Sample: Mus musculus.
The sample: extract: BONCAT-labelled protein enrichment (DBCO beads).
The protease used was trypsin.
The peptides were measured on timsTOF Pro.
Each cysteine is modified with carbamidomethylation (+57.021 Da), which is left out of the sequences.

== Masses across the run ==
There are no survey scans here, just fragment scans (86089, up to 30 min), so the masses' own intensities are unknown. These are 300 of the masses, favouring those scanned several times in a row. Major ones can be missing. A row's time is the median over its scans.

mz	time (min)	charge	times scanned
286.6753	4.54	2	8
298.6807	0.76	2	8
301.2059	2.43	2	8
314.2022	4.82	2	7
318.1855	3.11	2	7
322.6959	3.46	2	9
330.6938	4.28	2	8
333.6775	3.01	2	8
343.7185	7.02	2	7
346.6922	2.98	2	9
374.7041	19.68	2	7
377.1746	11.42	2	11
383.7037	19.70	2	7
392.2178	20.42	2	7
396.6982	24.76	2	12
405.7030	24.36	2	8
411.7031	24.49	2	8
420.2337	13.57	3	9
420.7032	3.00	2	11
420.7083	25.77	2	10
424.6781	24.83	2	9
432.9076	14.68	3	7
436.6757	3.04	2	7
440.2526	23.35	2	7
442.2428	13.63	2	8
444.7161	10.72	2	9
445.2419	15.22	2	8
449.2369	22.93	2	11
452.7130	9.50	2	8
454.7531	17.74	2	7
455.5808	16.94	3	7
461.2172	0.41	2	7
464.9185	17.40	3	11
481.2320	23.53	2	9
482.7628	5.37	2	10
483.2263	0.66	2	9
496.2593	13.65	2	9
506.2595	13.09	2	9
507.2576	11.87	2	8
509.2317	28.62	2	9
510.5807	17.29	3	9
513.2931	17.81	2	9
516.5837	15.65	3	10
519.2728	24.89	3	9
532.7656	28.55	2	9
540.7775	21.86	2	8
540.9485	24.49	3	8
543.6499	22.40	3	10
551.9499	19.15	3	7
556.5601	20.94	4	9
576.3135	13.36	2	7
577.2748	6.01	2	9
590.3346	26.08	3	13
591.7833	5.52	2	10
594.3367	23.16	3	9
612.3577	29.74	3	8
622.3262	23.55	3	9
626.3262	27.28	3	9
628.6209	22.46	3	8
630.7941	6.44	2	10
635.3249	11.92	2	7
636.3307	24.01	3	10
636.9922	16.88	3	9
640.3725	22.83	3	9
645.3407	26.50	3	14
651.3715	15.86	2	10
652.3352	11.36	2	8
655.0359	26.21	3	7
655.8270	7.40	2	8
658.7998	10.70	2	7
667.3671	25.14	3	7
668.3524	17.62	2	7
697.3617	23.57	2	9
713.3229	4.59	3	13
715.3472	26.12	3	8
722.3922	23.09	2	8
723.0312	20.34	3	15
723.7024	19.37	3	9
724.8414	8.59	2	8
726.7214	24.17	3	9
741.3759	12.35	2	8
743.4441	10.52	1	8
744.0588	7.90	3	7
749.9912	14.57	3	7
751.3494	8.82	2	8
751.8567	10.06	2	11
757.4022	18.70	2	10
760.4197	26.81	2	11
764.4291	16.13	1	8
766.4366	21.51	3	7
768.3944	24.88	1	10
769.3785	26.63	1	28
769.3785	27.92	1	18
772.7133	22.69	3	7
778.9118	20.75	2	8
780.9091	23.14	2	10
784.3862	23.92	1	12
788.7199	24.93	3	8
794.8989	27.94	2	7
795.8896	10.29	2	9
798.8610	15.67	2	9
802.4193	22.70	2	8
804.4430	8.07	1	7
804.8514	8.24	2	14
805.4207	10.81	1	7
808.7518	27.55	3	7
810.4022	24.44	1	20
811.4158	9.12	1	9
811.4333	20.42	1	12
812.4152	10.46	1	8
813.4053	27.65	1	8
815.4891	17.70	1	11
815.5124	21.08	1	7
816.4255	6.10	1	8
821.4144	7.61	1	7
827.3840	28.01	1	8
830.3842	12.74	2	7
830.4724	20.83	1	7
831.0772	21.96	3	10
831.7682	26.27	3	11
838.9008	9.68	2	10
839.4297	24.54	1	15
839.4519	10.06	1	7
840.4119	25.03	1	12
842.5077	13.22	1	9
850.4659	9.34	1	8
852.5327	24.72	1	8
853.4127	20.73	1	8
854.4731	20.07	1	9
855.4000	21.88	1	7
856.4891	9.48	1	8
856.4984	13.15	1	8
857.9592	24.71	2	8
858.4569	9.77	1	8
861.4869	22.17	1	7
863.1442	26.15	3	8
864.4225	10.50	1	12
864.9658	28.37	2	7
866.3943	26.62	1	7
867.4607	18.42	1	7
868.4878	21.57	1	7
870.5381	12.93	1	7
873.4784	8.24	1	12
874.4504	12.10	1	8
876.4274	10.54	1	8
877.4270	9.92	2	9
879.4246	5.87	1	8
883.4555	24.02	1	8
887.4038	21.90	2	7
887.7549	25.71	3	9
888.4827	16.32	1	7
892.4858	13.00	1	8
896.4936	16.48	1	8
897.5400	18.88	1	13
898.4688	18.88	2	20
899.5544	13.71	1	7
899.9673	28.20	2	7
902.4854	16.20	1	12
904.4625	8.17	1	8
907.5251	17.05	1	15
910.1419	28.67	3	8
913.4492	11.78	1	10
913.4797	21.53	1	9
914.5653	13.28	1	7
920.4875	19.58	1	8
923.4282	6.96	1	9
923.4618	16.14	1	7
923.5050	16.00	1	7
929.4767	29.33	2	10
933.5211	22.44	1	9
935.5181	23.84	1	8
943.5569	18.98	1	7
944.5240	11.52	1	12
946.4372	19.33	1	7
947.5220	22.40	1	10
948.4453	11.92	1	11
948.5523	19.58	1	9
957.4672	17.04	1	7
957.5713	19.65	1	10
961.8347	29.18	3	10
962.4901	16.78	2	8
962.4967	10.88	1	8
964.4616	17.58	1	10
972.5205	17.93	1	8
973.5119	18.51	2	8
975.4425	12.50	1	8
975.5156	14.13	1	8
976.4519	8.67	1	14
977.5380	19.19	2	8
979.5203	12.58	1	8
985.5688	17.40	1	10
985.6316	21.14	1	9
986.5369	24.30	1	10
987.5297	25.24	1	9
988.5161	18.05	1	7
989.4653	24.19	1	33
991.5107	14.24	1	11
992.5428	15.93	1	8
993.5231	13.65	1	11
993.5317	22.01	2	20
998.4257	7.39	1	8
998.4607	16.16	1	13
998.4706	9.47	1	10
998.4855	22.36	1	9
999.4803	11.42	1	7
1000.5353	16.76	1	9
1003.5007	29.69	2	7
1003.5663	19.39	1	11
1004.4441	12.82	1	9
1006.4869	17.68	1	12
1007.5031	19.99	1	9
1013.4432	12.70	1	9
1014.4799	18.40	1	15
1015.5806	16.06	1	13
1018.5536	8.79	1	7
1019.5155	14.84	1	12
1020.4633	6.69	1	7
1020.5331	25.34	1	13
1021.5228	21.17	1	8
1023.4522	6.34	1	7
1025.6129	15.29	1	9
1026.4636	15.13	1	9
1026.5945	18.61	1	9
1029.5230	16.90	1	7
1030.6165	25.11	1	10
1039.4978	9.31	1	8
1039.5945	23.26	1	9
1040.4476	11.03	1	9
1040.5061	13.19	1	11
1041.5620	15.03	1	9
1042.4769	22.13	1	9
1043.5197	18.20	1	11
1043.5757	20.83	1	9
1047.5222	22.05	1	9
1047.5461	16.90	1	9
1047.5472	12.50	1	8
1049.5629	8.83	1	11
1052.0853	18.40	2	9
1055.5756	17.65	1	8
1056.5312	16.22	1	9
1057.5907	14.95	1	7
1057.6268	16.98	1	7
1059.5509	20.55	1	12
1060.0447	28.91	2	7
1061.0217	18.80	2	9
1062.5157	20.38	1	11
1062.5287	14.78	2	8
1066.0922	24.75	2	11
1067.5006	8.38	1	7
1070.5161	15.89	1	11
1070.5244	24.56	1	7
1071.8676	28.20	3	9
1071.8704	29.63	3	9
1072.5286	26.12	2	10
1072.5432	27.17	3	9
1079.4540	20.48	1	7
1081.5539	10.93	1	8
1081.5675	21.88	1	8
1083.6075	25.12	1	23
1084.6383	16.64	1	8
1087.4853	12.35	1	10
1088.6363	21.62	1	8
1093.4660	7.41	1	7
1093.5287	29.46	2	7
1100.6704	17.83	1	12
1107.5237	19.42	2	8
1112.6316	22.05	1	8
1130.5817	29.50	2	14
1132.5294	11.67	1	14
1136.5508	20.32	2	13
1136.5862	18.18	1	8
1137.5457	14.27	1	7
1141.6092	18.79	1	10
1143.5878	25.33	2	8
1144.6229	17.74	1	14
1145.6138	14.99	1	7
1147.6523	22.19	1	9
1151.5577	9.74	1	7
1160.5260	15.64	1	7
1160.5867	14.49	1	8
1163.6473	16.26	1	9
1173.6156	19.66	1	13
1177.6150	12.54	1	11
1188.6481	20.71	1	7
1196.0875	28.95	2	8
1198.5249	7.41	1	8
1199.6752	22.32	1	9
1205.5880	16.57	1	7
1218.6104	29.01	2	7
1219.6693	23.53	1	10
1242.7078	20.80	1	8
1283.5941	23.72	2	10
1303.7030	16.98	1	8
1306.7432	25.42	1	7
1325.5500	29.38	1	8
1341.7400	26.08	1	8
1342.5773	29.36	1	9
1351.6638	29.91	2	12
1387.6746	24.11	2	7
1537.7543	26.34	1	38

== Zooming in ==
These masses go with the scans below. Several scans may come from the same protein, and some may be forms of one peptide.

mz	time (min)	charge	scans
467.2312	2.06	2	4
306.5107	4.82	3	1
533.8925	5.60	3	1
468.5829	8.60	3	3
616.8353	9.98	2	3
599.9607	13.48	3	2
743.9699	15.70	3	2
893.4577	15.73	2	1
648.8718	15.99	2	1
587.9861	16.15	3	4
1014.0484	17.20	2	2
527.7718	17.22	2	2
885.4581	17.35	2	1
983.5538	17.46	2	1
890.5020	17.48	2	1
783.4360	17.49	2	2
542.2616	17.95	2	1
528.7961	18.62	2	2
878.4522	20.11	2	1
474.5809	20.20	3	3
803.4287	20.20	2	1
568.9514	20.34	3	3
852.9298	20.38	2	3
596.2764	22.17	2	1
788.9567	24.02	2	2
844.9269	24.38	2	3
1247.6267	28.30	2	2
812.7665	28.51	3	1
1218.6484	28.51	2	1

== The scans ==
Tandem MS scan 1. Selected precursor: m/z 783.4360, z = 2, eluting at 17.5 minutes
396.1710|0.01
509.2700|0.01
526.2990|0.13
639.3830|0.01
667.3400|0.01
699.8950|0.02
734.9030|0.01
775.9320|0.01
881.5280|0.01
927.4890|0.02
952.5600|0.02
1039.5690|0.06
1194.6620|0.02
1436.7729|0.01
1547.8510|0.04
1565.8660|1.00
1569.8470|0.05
Ranked matches:
- PASSALSANKIPGPQK: 90%
Peak identities:
- 1565.8660: precursor
- 526.2990: y5
- 1039.5690: y10
- 952.5600: y9
- 1194.6620: b13
- 927.4890: b10
- 881.5280: y8
- 734.9030: y15++
- 639.3830: y6
- 509.2700: b6-H2O
- 667.3400: b8-H2O

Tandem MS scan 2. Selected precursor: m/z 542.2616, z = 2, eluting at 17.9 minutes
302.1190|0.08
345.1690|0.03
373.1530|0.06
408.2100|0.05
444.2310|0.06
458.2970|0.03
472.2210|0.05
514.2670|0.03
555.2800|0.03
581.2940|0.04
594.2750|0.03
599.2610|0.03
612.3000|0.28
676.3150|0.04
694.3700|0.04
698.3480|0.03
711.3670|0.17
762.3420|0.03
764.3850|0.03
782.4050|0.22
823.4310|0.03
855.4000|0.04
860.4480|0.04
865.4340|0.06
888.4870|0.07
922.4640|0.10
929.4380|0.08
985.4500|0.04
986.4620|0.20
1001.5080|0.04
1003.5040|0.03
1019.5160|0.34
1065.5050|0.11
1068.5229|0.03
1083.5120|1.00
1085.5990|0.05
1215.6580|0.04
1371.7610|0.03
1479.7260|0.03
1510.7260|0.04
Ranked matches:
- PGM(+15.99)AVGFSSSK: 99%
Peak identities:
- 1083.5120: precursor
- 612.3000: y6
- 782.4050: y8
- 986.4620: y10
- 711.3670: y7
- 922.4640: y10-CH4SO
- 929.4380: y9
- 302.1190: b3
- 444.2310: a5
- 373.1530: b4
- 408.2100: y4
- 472.2210: b5
- 676.3150: b7
- 764.3850: y8-H2O
- 555.2800: y5

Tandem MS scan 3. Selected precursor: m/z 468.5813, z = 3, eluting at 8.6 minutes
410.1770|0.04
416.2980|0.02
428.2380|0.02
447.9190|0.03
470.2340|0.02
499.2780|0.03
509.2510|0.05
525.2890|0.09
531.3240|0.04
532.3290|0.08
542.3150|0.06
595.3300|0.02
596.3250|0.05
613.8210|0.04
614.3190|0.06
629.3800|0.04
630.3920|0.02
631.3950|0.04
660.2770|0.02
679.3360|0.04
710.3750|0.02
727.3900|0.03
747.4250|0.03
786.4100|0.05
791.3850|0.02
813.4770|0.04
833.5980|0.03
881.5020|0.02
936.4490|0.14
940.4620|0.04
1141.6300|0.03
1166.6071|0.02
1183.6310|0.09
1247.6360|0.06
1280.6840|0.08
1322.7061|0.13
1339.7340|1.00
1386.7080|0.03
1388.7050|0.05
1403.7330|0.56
Ranked matches:
- RWM(+15.99)TSLAPNRR: 90%
Peak identities:
- 1403.7330: precursor
- 525.2890: y4-NH3
- 1183.6310: y10-CH4SO
- 542.3150: y4
- 1247.6360: y10
- 596.3250: y5-NH3
- 813.4770: y7
- 727.3900: b6-CH4SO
- 791.3850: b6
- 428.2380: y3-NH3

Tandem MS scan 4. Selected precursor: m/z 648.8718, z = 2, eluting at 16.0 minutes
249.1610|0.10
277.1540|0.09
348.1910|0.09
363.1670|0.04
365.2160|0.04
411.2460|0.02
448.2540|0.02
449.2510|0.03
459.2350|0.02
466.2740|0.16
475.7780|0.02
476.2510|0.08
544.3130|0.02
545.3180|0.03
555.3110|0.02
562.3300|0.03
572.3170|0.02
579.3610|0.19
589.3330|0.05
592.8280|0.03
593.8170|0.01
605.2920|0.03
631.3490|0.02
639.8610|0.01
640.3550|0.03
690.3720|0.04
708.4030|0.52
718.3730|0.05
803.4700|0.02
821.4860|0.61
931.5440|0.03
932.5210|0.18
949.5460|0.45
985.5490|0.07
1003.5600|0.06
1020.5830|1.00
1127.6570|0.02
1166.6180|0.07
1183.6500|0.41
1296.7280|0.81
Ranked matches:
- LYAQLEIYKR: 99%
Peak identities:
- 1020.5830: y8
- 1296.7280: precursor
- 821.4860: y6
- 708.4030: y5
- 949.5460: y7
- 1183.6500: y9
- 579.3610: y4
- 932.5210: y7-NH3
- 466.2740: y3
- 249.1610: a2
- 348.1910: b3
- 277.1540: b2
- 476.2510: b4
- 1166.6180: y9-NH3
- 1003.5600: y8-NH3
- 718.3730: b6
- 589.3330: b5
- 363.1670: internal-YAQ
- 640.3550: precursor-NH3++
- 931.5440: y7-H2O
- 562.3300: y4-NH3
- 449.2510: y3-NH3
- 411.2460: y6++
- 803.4700: y6-H2O
- 448.2540: a4
- 639.8610: precursor-H2O++

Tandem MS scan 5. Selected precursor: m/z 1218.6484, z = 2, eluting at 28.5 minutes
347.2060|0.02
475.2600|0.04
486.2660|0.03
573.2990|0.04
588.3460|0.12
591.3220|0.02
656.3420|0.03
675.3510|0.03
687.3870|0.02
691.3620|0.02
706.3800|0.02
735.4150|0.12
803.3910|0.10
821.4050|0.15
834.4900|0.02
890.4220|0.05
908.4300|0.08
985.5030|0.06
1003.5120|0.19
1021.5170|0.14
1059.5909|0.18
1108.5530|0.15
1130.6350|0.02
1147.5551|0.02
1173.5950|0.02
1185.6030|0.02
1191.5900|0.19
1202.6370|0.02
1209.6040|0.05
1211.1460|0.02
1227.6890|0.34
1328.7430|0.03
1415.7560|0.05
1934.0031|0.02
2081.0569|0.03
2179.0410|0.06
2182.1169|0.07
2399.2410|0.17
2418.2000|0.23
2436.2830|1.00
Ranked matches:
- AAITFSTESLSTPAPQVFLQATR: 99%
Peak identities:
- 2436.2830: precursor
- 1227.6890: y11
- 1191.5900: b12-H2O
- 1003.5120: b10-H2O
- 1059.5909: y9
- 1108.5530: b11
- 821.4050: b8
- 1021.5170: b10
- 735.4150: y6
- 588.3460: y5
- 803.3910: b8-H2O
- 908.4300: b9
- 890.4220: b9-H2O
- 1209.6040: b12
- 1415.7560: y13
- 475.2600: y4
- 573.2990: b6-H2O
- 1328.7430: y12
- 486.2660: b5-H2O
- 834.4900: y7
- 347.2060: y3
- 591.3220: b6
- 1130.6350: y10

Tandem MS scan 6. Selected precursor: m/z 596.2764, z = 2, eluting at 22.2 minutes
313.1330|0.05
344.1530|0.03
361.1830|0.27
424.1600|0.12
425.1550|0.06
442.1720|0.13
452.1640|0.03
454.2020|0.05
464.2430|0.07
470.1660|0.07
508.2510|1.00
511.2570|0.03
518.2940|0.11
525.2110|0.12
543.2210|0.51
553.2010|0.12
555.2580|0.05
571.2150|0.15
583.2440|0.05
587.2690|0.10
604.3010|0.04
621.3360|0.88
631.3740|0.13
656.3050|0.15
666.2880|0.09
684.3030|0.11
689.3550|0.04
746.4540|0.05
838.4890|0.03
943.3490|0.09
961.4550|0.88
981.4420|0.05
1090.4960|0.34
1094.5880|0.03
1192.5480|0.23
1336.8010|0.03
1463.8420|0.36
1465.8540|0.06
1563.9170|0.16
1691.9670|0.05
Ranked matches:
- TED(-18.01)GWIFGER: 85%
Peak identities:
- 508.2510: y4
- 961.4550: y8
- 621.3360: y5
- 543.2210: a5
- 1090.4960: y9
- 361.1830: y3
- 656.3050: a6
- 571.2150: b5
- 553.2010: b5-H2O
- 684.3030: b6
- 587.2690: precursor-H2O++
- 666.2880: b6-H2O
- 470.1660: internal-ED(-18.01)GW
- 344.1530: y3-NH3

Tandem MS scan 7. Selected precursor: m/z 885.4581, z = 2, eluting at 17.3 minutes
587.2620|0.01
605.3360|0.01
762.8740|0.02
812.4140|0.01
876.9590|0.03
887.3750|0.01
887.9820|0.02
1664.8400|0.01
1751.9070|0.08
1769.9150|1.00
Ranked matches:
- EGTALDAHKELEMVVK: 90%
Peak identities:
- 1769.9150: precursor
- 876.9590: precursor-NH3++
- 762.8740: b14++
- 812.4140: b15++
- 605.3360: y5
- 587.2620: b6

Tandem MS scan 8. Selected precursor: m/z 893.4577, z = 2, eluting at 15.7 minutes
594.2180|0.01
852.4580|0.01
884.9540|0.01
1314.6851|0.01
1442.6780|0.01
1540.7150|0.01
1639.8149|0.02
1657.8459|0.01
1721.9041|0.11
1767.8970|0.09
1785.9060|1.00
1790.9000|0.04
Ranked matches:
- EGTALDAHKELEM(+15.99)VVK: 60%
Peak identities:
- 1785.9060: precursor
- 1639.8149: b15
- 1540.7150: b14
- 1314.6851: y11
- 884.9540: precursor-NH3++

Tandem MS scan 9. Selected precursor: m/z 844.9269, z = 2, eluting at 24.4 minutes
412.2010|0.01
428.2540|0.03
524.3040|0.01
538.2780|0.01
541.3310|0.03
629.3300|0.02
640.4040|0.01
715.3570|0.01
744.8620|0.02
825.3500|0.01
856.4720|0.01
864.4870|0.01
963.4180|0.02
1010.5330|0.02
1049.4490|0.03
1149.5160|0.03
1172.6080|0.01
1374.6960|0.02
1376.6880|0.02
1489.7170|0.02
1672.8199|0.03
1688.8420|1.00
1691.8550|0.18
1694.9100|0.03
Ranked matches:
- SLNLLVSHFMENER: 90%
Peak identities:
- 1688.8420: precursor
- 428.2540: b4
- 1049.4490: y8
- 541.3310: b5
- 1374.6960: y11
- 744.8620: y12++
- 825.3500: y6
- 524.3040: b5-NH3
- 640.4040: b6
- 864.4870: b8

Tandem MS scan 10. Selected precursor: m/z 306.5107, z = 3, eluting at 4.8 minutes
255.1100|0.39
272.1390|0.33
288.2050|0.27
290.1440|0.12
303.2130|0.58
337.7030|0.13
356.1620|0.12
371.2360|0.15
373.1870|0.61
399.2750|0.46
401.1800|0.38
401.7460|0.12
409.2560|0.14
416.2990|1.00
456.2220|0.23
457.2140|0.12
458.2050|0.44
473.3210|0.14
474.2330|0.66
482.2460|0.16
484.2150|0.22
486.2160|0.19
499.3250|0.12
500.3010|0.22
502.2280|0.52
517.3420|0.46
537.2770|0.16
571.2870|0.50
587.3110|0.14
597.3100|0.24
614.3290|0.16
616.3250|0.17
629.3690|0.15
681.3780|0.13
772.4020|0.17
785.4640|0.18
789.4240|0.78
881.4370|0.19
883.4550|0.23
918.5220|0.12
Ranked matches:
- DRETIRK: 99%
Peak identities:
- 416.2990: y3
- 474.2330: a4
- 373.1870: a3
- 303.2130: y2
- 502.2280: b4
- 399.2750: y3-NH3
- 517.3420: y4
- 255.1100: b2-NH3
- 401.1800: b3
- 272.1390: b2
- 597.3100: b5-H2O
- 484.2150: b4-H2O
- 785.4640: y6-NH3
- 629.3690: y5-NH3
- 401.7460: y6++

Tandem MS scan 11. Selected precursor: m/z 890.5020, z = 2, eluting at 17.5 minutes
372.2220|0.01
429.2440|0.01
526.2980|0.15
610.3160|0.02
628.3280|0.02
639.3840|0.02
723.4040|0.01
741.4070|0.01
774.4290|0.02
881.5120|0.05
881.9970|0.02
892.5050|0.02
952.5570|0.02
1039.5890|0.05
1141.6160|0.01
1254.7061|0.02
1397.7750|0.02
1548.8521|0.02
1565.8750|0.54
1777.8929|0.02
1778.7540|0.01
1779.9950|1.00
Against scan 1, this peptide measures about 214.13 Da heavier. Shared peaks include that scan's y5, y6, y8, y9 and y10. Moved by the same mass: that scan's b10 to 1141.6160 (b12 here).
Ranked matches:
- TLPASSALSANKIPGPQK: 99%
Peak identities:
- 1779.9950: precursor
- 1565.8750: y16
- 526.2980: y5
- 1039.5890: y10
- 881.5120: y8
- 774.4290: y16-H2O++
- 628.3280: b7
- 952.5570: y9
- 639.3840: y6
- 1397.7750: y14
- 1548.8521: y16-NH3
- 1254.7061: b13
- 610.3160: b7-H2O
- 881.9970: precursor-NH3++
- 741.4070: b8
- 723.4040: b8-H2O
- 429.2440: y4
- 1141.6160: b12
- 372.2220: y3

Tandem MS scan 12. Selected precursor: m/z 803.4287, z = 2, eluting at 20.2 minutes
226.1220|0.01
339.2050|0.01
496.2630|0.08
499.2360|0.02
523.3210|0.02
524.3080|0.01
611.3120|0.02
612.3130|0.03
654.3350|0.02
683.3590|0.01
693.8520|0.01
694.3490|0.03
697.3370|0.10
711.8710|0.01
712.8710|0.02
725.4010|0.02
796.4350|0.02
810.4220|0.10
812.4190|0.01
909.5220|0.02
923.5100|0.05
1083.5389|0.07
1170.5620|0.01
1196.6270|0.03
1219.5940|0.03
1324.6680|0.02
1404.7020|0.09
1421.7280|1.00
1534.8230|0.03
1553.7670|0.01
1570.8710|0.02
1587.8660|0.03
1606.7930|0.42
Ranked matches:
- ALPQICLLSNPHSR: 99%
Peak identities:
- 1421.7280: y12
- 697.3370: y6
- 810.4220: y7
- 1404.7020: y12-NH3
- 496.2630: y4
- 1083.5389: y9
- 923.5100: y8
- 1196.6270: y10
- 612.3130: internal-PQICL
- 1534.8230: y13
- 909.5220: b8
- 725.4010: internal-PQICLL
- 523.3210: b5
- 499.2360: internal-PQIC
- 654.3350: y11-NH3++
- 1324.6680: y11
- 796.4350: b7
- 683.3590: b6
- 339.2050: internal-LPQ

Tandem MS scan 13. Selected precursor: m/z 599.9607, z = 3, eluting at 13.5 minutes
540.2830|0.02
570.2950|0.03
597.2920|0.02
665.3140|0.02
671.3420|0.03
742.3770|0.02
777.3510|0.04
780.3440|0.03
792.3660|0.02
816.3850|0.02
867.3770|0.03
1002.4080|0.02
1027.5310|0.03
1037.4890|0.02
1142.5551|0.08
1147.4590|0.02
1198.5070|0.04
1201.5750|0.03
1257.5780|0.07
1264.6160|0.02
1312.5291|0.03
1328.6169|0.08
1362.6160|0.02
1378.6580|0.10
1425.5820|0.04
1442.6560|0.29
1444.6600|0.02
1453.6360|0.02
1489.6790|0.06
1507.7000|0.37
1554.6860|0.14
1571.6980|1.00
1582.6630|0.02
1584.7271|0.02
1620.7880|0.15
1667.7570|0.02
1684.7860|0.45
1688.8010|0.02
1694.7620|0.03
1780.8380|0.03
Ranked matches:
- LLENADDREATYM(+15.99)LK: 99%
Peak identities:
- 1571.6980: y13
- 1684.7860: y14
- 1507.7000: y13-CH4SO
- 1442.6560: y12
- 1620.7880: y14-CH4SO
- 1554.6860: y13-NH3
- 1378.6580: y12-CH4SO
- 1328.6169: y11
- 1142.5551: y9
- 1257.5780: y10
- 777.3510: y13-H2O++
- 671.3420: y5
- 570.2950: y4
- 1027.5310: y8
- 1667.7570: y14-NH3
- 1264.6160: y11-CH4SO
- 742.3770: y6

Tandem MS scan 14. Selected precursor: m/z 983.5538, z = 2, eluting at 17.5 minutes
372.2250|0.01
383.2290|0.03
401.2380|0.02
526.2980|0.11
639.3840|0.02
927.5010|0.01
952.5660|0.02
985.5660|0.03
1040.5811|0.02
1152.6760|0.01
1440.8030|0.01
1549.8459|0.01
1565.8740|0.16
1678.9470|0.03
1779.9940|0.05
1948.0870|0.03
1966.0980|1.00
Compared with scan 11, this peptide measures about 186.10 Da heavier. The peaks in common include that scan's y3, y5, y6, y9 and y16. Shifted by that mass: that scan's b8 to 927.5010 (b10 here), b13 to 1440.8030 (b15 here).
Ranked matches:
- SVTLPASSALSANKIPGPQK: 90%
Peak identities:
- 1966.0980: precursor
- 1565.8740: y16
- 526.2980: y5
- 1779.9940: y18
- 383.2290: b4-H2O
- 1678.9470: y17
- 639.3840: y6
- 401.2380: b4
- 952.5660: y9
- 1152.6760: y11
- 1440.8030: b15
- 927.5010: b10
- 372.2250: y3

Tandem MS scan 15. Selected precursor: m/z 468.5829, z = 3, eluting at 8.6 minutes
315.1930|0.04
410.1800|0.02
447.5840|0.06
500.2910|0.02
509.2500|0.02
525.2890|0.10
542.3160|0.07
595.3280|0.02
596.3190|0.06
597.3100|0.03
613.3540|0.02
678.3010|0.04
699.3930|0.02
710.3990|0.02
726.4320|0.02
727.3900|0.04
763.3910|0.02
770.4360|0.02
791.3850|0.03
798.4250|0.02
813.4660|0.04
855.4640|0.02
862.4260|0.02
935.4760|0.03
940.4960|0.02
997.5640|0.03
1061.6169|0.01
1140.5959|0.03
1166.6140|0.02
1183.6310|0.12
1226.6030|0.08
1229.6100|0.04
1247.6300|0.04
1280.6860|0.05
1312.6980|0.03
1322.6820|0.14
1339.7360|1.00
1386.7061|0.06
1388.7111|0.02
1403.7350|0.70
The same precursor as scan 3 and at about the same time. Recurring here: that scan's b6, y4, y7 and y10.
Ranked matches:
- RWM(+15.99)TSLAPNRR: 99%
Peak identities:
- 1403.7350: precursor
- 1183.6310: y10-CH4SO
- 525.2890: y4-NH3
- 542.3160: y4
- 596.3190: y5-NH3
- 1247.6300: y10
- 813.4660: y7
- 315.1930: a2
- 1229.6100: b10
- 727.3900: b6-CH4SO
- 678.3010: b5
- 791.3850: b6
- 798.4250: b7-CH4SO
- 763.3910: a6
- 613.3540: y5
- 726.4320: y6
- 862.4260: b7

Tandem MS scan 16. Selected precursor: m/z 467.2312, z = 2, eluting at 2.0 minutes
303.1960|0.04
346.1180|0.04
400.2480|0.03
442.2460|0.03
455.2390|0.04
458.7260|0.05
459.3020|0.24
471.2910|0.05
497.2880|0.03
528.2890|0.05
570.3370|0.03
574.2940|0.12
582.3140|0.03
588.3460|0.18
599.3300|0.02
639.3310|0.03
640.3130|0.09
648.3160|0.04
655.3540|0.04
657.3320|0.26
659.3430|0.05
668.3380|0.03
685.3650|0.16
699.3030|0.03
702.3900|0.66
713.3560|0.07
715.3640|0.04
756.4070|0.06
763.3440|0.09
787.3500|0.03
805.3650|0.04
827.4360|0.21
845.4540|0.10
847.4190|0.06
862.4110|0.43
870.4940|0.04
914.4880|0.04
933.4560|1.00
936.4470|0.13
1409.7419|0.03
Ranked matches:
- ACNEGVRK: 99%
Peak identities:
- 933.4560: precursor
- 702.3900: y6
- 862.4110: y7
- 459.3020: y4
- 588.3460: y5
- 685.3650: y6-NH3
- 346.1180: b3
- 787.3500: b7
- 570.3370: y5-H2O

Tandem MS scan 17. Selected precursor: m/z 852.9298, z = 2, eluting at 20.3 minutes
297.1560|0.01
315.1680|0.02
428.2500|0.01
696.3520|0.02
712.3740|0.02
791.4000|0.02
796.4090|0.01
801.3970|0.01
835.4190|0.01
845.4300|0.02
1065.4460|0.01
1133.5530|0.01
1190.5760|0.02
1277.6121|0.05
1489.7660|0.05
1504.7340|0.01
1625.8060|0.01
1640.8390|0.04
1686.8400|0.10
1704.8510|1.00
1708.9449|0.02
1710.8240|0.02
Ranked matches:
- SLNLLVSHFM(+15.99)ENER: 90%
Peak identities:
- 1704.8510: precursor
- 1277.6121: y10
- 315.1680: b3
- 428.2500: b4
- 297.1560: b3-H2O
- 1065.4460: y8
- 1504.7340: y12

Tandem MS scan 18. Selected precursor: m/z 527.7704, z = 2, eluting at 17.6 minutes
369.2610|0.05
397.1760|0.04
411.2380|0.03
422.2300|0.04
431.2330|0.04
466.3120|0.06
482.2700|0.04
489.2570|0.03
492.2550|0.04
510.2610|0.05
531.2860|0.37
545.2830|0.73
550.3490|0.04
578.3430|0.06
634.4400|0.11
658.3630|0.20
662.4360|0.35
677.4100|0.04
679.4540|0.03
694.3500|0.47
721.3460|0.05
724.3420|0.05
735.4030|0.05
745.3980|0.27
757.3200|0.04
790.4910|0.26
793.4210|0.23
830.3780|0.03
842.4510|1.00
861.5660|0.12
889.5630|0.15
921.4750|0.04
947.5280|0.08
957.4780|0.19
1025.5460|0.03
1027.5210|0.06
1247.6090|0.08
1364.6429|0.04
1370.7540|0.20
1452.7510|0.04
Ranked matches:
- PDPSIPWSR: 99%
Peak identities:
- 842.4510: y7
- 545.2830: y4
- 745.3980: y6
- 658.3630: y5
- 957.4780: y8
- 397.1760: b4

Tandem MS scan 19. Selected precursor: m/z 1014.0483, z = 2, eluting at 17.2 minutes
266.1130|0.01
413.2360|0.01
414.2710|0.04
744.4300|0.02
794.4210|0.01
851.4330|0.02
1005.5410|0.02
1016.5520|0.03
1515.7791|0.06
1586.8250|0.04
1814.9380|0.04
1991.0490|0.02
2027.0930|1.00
Ranked matches:
- VLLDAPCSGTGVISKDPAVK: 90%
Peak identities:
- 2027.0930: precursor
- 1515.7791: y15
- 1814.9380: y18
- 1586.8250: y16
- 414.2710: y4
- 851.4330: y17++
- 744.4300: y7
- 1005.5410: precursor-NH3++

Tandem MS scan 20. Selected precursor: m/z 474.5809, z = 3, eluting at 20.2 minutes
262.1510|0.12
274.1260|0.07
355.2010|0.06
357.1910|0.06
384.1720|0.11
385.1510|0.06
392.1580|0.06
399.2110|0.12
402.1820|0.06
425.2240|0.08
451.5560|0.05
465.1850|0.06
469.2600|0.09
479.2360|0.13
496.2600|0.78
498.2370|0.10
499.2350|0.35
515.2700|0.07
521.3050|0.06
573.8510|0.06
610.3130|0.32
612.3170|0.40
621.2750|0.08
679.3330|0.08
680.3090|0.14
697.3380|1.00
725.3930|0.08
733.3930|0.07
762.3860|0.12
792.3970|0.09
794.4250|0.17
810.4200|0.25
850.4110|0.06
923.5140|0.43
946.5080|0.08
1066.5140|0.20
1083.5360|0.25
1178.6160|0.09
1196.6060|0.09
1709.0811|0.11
Against scan 12, the neutral mass is about 184.12 Da lighter. Shared peaks include scan 12's y4, y6, y7, y8, y9 and y10. Moved by the same mass: scan 12's b6 to 499.2350 (b4 here), b7 to 612.3170 (b5 here), b8 to 725.3930 (b6 here).
Ranked matches:
- PQICLLSNPHSR: 99%
Peak identities:
- 697.3380: y6
- 496.2600: y4
- 923.5140: y8
- 612.3170: b5
- 499.2350: b4
- 610.3130: y5
- 810.4200: y7
- 1083.5360: y9
- 1066.5140: y9-NH3
- 794.4250: b7-H2O
- 680.3090: y6-NH3
- 479.2360: y4-NH3
- 262.1510: y2
- 399.2110: y3
- 792.3970: y7-H2O
- 1178.6160: y10-H2O
- 1196.6060: y10
- 679.3330: y6-H2O
- 725.3930: b6
- 402.1820: internal-QIC

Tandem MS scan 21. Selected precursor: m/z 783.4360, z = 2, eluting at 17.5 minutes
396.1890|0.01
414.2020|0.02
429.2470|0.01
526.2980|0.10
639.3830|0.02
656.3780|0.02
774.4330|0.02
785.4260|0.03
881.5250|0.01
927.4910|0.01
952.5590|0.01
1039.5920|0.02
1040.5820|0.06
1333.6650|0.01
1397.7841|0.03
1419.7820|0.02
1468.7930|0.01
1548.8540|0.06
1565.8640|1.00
Same precursor as scan 1 and at about the same time. The peaks in common include scan 1's b10, y5, y6, y8, y9 and y10.
Ranked matches:
- PASSALSANKIPGPQK: 99%
Peak identities:
- 1565.8640: precursor
- 526.2980: y5
- 1040.5820: b11
- 1397.7841: y14
- 639.3830: y6
- 1419.7820: b15
- 774.4330: precursor-H2O++
- 1039.5920: y10
- 414.2020: b5
- 927.4910: b10
- 952.5590: y9
- 396.1890: b5-H2O
- 429.2470: y4
- 881.5250: y8
- 1468.7930: y15

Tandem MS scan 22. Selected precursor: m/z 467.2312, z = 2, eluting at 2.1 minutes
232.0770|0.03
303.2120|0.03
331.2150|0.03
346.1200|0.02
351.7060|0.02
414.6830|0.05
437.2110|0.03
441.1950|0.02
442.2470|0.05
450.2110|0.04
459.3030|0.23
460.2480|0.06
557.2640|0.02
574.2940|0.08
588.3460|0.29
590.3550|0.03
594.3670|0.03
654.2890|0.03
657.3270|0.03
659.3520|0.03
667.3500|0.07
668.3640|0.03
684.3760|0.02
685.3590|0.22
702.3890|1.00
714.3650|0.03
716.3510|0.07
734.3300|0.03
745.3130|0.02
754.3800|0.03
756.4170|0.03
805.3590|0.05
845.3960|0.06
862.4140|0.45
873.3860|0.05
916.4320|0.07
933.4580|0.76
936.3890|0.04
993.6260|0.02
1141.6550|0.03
Same precursor as scan 16 and at about the same time. Shared peaks include that scan's b3, y4, y5, y6 and y7.
Ranked matches:
- ACNEGVRK: 99%
Peak identities:
- 702.3890: y6
- 933.4580: precursor
- 862.4140: y7
- 588.3460: y5
- 459.3030: y4
- 685.3590: y6-NH3
- 845.3960: y7-NH3
- 303.2120: y2
- 232.0770: b2
- 684.3760: y6-H2O
- 346.1200: b3

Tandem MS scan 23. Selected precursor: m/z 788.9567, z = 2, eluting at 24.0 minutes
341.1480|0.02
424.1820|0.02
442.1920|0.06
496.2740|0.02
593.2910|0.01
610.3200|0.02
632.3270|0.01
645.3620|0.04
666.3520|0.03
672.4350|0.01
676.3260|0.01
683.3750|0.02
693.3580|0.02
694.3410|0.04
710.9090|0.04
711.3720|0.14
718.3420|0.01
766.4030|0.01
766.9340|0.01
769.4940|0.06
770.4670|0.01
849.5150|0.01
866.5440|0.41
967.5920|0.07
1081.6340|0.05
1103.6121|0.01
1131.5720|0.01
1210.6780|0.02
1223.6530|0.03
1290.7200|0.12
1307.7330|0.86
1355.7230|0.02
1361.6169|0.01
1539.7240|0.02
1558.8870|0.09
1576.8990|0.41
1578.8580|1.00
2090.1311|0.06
Ranked matches:
- VGLPENTPPGTLLLR: 99%
Peak identities:
- 1307.7330: y12
- 1576.8990: precursor
- 866.5440: y8
- 711.3720: b7
- 1290.7200: y12-NH3
- 967.5920: y9
- 769.4940: y7
- 442.1920: internal-PENT
- 1081.6340: y10
- 710.9090: y13++
- 694.3410: b7-NH3
- 645.3620: y12-H2O++
- 610.3200: b6
- 1210.6780: y11
- 496.2740: b5
- 683.3750: a7
- 341.1480: internal-PEN
- 693.3580: b7-H2O
- 849.5150: y8-NH3
- 593.2910: b6-NH3
- 672.4350: y6

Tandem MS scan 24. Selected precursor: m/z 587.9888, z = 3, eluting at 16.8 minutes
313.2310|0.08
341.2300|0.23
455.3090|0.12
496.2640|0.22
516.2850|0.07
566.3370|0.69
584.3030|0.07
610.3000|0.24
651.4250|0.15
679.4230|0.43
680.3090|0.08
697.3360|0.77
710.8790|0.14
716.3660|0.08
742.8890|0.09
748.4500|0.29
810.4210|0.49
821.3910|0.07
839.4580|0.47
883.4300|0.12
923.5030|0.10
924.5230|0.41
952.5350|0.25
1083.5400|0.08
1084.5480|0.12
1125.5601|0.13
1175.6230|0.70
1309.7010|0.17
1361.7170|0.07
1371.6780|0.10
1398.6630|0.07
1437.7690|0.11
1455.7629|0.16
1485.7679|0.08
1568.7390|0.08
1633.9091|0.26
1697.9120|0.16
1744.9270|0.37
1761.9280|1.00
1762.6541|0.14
Relative to scan 12, this peptide measures about 156.10 Da heavier. The peaks in common include that scan's y4, y6, y7, y8 and y9. Moved by the same mass: that scan's b5 to 679.4230 (b6 here), b6 to 839.4580 (b7 here), b7 to 952.5350 (b8 here).
Ranked matches:
- RALPQICLLSNPHSR: 99%
Peak identities:
- 697.3360: y6
- 566.3370: b5
- 810.4210: y7
- 839.4580: b7
- 679.4230: b6
- 952.5350: b8
- 610.3000: y5
- 341.2300: b3
- 496.2640: y4
- 651.4250: a6
- 923.5030: y8
- 313.2310: a3
- 1083.5400: y9
- 680.3090: y6-NH3

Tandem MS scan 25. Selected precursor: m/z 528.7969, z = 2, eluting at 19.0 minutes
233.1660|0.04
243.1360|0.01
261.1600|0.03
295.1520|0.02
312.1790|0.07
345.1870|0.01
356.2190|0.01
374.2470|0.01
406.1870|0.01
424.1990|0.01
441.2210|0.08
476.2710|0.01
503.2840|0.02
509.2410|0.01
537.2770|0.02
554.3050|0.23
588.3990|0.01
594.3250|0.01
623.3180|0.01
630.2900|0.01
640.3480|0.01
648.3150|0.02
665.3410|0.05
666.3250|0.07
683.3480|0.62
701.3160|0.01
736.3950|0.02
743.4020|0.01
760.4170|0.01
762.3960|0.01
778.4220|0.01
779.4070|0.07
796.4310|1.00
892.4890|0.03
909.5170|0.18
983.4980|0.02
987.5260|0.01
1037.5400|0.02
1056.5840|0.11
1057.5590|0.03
Ranked matches:
- FLLELEHR: 99%
Peak identities:
- 796.4310: y6
- 683.3480: y5
- 554.3050: y4
- 909.5170: y7
- 1056.5840: precursor
- 441.2210: y3
- 779.4070: y6-NH3
- 312.1790: y2
- 666.3250: y5-NH3
- 665.3410: y5-H2O
- 233.1660: a2
- 261.1600: b2
- 892.4890: y7-NH3
- 537.2770: y4-NH3
- 503.2840: b4
- 295.1520: y2-NH3
- 424.1990: y3-NH3
- 243.1360: internal-LE
- 778.4220: y6-H2O
- 356.2190: internal-LLE
- 374.2470: b3

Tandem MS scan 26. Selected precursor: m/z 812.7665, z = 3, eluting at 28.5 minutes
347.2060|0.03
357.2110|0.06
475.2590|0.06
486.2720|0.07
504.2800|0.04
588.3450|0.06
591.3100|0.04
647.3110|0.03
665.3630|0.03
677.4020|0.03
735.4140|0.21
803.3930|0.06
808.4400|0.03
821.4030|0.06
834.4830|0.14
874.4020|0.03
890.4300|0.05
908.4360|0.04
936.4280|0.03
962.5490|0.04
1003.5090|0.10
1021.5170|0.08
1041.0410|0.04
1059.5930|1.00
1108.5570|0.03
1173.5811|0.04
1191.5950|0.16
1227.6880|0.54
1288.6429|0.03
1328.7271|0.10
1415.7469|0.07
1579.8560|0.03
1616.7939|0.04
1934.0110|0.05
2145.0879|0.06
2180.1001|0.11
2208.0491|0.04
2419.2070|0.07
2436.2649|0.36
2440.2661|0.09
The same neutral mass as scan 5, at another charge and at about the same time. The peaks in common include that scan's y4, y5, y6, y7, y9, y11, y12 and y13.
Ranked matches:
- AAITFSTESLSTPAPQVFLQATR: 99%
Peak identities:
- 1059.5930: y9
- 1227.6880: y11
- 2436.2649: precursor
- 735.4140: y6
- 1191.5950: b12-H2O
- 834.4830: y7
- 1328.7271: y12
- 1003.5090: b10-H2O
- 1021.5170: b10
- 1415.7469: y13
- 486.2720: b5-H2O
- 588.3450: y5
- 821.4030: b8
- 803.3930: b8-H2O
- 475.2590: y4
- 357.2110: b4
- 890.4300: b9-H2O
- 908.4360: b9
- 962.5490: y8
- 591.3100: b6
- 504.2800: b5
- 1108.5570: b11
- 1288.6429: b13-H2O
- 347.2060: y3
- 808.4400: y15++

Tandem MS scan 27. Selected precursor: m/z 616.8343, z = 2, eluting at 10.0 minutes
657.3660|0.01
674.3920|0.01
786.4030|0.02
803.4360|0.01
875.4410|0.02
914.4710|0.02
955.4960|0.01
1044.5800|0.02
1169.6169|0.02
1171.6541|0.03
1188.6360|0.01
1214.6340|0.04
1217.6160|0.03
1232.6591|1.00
Ranked matches:
- STLQEIETRR: 90%
Peak identities:
- 1232.6591: precursor
- 1044.5800: y8
- 786.4030: y6-NH3
- 914.4710: y7-NH3
- 674.3920: y5
- 657.3660: y5-NH3
- 803.4360: y6

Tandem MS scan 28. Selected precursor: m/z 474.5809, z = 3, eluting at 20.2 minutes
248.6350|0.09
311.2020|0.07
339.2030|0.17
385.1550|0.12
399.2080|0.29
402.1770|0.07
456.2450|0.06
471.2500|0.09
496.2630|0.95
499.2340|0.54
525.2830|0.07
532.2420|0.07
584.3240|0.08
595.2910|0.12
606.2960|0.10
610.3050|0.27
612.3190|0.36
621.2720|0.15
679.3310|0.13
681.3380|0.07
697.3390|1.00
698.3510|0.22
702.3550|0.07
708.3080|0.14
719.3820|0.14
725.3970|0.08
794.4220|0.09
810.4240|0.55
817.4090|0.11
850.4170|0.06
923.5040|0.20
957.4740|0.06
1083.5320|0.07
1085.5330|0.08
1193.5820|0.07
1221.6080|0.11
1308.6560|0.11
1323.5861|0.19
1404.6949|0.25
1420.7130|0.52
Same precursor as scan 20 and at about the same time. Shared peaks include scan 20's b6, y3, y4, y5, y6, y7, y8 and y9.
Ranked matches:
- PQICLLSNPHSR: 98%
Peak identities:
- 697.3390: y6
- 496.2630: y4
- 810.4240: y7
- 499.2340: b4
- 612.3190: b5
- 399.2080: y3
- 610.3050: y5
- 923.5040: y8
- 339.2030: b3
- 679.3310: y6-H2O
- 595.2910: b5-NH3
- 794.4220: b7-H2O
- 248.6350: y4++
- 725.3970: b6
- 584.3240: a5
- 1083.5320: y9

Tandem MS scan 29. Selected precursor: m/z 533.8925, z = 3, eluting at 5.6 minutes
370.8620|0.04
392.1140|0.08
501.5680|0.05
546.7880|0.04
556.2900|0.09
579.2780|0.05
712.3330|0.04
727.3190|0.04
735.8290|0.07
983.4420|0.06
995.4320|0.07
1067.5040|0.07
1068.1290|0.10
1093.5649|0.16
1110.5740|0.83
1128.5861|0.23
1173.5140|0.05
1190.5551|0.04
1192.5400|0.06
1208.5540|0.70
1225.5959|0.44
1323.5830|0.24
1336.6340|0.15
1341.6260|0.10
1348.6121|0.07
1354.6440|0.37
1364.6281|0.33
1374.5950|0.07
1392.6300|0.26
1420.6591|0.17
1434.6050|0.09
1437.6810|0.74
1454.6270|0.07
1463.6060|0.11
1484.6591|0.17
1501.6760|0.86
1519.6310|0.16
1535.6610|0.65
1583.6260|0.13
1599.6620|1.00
Ranked matches:
- M(+15.99)EDPQRS(+79.97)QNKDR: 25%
Peak identities:
- 1599.6620: precursor
- 1110.5740: y9-H3PO4
- 1208.5540: y9
- 1225.5959: y10-H3PO4
- 1354.6440: y11-H3PO4
- 1323.5830: y10
- 1434.6050: y11-H2O
- 392.1140: b3
- 983.4420: y7
- 1190.5551: y9-H2O

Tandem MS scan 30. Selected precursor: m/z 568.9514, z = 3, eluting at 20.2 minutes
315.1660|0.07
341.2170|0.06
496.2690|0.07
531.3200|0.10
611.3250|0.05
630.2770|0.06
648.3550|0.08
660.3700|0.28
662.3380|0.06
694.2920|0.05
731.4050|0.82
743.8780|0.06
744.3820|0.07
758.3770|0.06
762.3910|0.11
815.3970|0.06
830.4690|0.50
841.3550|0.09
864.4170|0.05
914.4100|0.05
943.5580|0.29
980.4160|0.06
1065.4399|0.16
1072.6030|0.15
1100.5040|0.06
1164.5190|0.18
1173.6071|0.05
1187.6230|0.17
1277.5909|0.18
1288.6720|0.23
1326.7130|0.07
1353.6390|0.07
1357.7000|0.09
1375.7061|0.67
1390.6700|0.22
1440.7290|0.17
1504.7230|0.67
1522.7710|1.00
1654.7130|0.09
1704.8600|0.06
The same neutral mass as scan 17, in a different charge state and at about the same time. The peaks in common include scan 17's b3, y8, y10 and y12.
Ranked matches:
- SLNLLVSHFM(+15.99)ENER: 99%
Peak identities:
- 1504.7230: y12
- 1390.6700: y11
- 1164.5190: y9
- 1277.5909: y10
- 1440.7290: y12-CH4SO
- 1065.4399: y8
- 841.3550: y6
- 315.1660: b3
- 341.2170: internal-LNL
- 914.4100: y7-CH4SO
- 694.2920: y5

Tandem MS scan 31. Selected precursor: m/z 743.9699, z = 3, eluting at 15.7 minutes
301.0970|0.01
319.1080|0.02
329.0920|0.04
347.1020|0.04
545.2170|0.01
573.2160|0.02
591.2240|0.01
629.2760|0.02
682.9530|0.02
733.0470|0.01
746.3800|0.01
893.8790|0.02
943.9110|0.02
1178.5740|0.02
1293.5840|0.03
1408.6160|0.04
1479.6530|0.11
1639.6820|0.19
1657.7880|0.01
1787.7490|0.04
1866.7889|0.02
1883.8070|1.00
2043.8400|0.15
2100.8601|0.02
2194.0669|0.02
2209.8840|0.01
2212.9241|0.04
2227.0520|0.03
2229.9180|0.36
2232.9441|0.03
Ranked matches:
- EGCPFCADDRPCFVQEDK: 99%
Peak identities:
- 1883.8070: y15
- 1639.6820: y13
- 2043.8400: y16
- 1479.6530: y12
- 1408.6160: y11
- 347.1020: b3
- 329.0920: b3-H2O
- 1293.5840: y10
- 893.8790: y14++
- 573.2160: b5-H2O
- 2100.8601: y17
- 1866.7889: y15-NH3
- 319.1080: a3
- 591.2240: b5

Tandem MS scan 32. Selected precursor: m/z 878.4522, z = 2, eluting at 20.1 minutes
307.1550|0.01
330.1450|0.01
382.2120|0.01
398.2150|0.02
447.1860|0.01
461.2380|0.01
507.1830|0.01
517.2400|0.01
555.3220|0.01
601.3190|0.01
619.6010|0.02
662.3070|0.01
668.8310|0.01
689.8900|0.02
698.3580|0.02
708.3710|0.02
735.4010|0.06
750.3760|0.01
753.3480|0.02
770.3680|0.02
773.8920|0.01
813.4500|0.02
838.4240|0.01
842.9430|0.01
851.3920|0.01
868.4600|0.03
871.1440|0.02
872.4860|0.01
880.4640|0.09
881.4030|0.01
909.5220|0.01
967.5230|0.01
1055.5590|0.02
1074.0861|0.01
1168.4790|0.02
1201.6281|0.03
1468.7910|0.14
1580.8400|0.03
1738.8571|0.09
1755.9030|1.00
Ranked matches:
- ASEPGLFSVGLHTGEVR: 90%
Peak identities:
- 1755.9030: precursor
- 1468.7910: y14
- 1201.6281: y11
- 868.4600: y8
- 698.3580: y6
- 601.3190: y11++
- 842.9430: y16++
- 967.5230: y9

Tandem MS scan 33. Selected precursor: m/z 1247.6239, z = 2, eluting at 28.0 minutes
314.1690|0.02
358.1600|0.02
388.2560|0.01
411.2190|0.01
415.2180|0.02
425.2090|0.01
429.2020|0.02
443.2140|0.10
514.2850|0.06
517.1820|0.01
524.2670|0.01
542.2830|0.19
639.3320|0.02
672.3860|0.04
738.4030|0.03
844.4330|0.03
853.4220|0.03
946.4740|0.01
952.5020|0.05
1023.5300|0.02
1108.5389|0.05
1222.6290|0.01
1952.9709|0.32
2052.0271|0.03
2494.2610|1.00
Ranked matches:
- LAEEVPVDVASYLYTGDFHQLK: 99%
Peak identities:
- 2494.2610: precursor
- 1952.9709: y17
- 542.2830: b5
- 443.2140: b4
- 514.2850: a5
- 1108.5389: y9
- 952.5020: b9
- 672.3860: y5
- 738.4030: b7
- 2052.0271: y18
- 844.4330: y7
- 853.4220: b8
- 639.3320: b6
- 1023.5300: b10
- 314.1690: b3
- 415.2180: a4
- 358.1600: internal-EEV
- 425.2090: b4-H2O
- 388.2560: y3
- 524.2670: b5-H2O

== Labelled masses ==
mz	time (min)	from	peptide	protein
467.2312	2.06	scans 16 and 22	ACNEGVRK	Ngef
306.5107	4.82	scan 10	DRETIRK	Gpr158
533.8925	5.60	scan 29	M(+15.99)EDPQRS(+79.97)QNKDR (only a guess)	Ngef, if the peptide is right
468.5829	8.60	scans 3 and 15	RWM(+15.99)TSLAPNRR	Ngef
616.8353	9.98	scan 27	STLQEIETRR	Ngef
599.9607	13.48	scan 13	LLENADDREATYM(+15.99)LK	Ngef
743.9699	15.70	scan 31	EGCPFCADDRPCFVQEDK	Gpr158
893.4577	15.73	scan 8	EGTALDAHKELEM(+15.99)VVK (uncertain)	Ngef, if the peptide is right
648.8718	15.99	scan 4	LYAQLEIYKR	Gpr158
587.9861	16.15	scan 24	RALPQICLLSNPHSR	Ngef
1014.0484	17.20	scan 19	VLLDAPCSGTGVISKDPAVK	Nop2
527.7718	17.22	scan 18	PDPSIPWSR	Gpr158
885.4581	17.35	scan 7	EGTALDAHKELEMVVK	Ngef
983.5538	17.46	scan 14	SVTLPASSALSANKIPGPQK	Gpr158
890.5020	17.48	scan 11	TLPASSALSANKIPGPQK	Gpr158
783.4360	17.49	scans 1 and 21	PASSALSANKIPGPQK	Gpr158
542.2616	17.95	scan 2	PGM(+15.99)AVGFSSSK	Srm
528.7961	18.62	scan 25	FLLELEHR	Ngef
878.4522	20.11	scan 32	ASEPGLFSVGLHTGEVR	a variant or close relative of Pcdhgc5
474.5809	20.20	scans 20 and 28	PQICLLSNPHSR	Ngef
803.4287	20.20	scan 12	ALPQICLLSNPHSR	Ngef
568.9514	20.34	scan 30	SLNLLVSHFM(+15.99)ENER	Ngef
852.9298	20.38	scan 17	SLNLLVSHFM(+15.99)ENER	Ngef
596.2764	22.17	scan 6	TED(-18.01)GWIFGER	Ngef
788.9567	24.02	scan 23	VGLPENTPPGTLLLR	Pcdhgc5
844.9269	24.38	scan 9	SLNLLVSHFMENER	Ngef
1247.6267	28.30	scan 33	LAEEVPVDVASYLYTGDFHQLK	Gpr158
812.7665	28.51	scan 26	AAITFSTESLSTPAPQVFLQATR	Gpr158
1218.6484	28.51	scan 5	AAITFSTESLSTPAPQVFLQATR	Gpr158

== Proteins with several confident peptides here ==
- Scans 1, 4, 5, 10, 11, 14, 18, 21, 26, 31 and 33: 9 peptides of Metabotropic glycine receptor (Gpr158, Q8C419). These scans cover residues 55-63, 74-95, 174-196, 397-414, 721-730, 936-942 and 1181-1200 of its 1200 residues.
- Scans 3, 6, 7, 9, 12, 13, 15, 16, 17, 20, 22, 24, 25, 27, 28 and 30: 11 peptides of Ephexin-1 (Ngef, Q8CHT1). These scans cover residues 184-193, 234-248, 291-304, 331-338, 437-460, 568-582, 591-601 and 645-654 of its 710 residues. Scans 8 and 29 may belong here too.
- Scans 23 and 32: 2 peptides of Protocadherin gamma-C5 (Pcdhgc5, Q91XW9) or of its close relatives.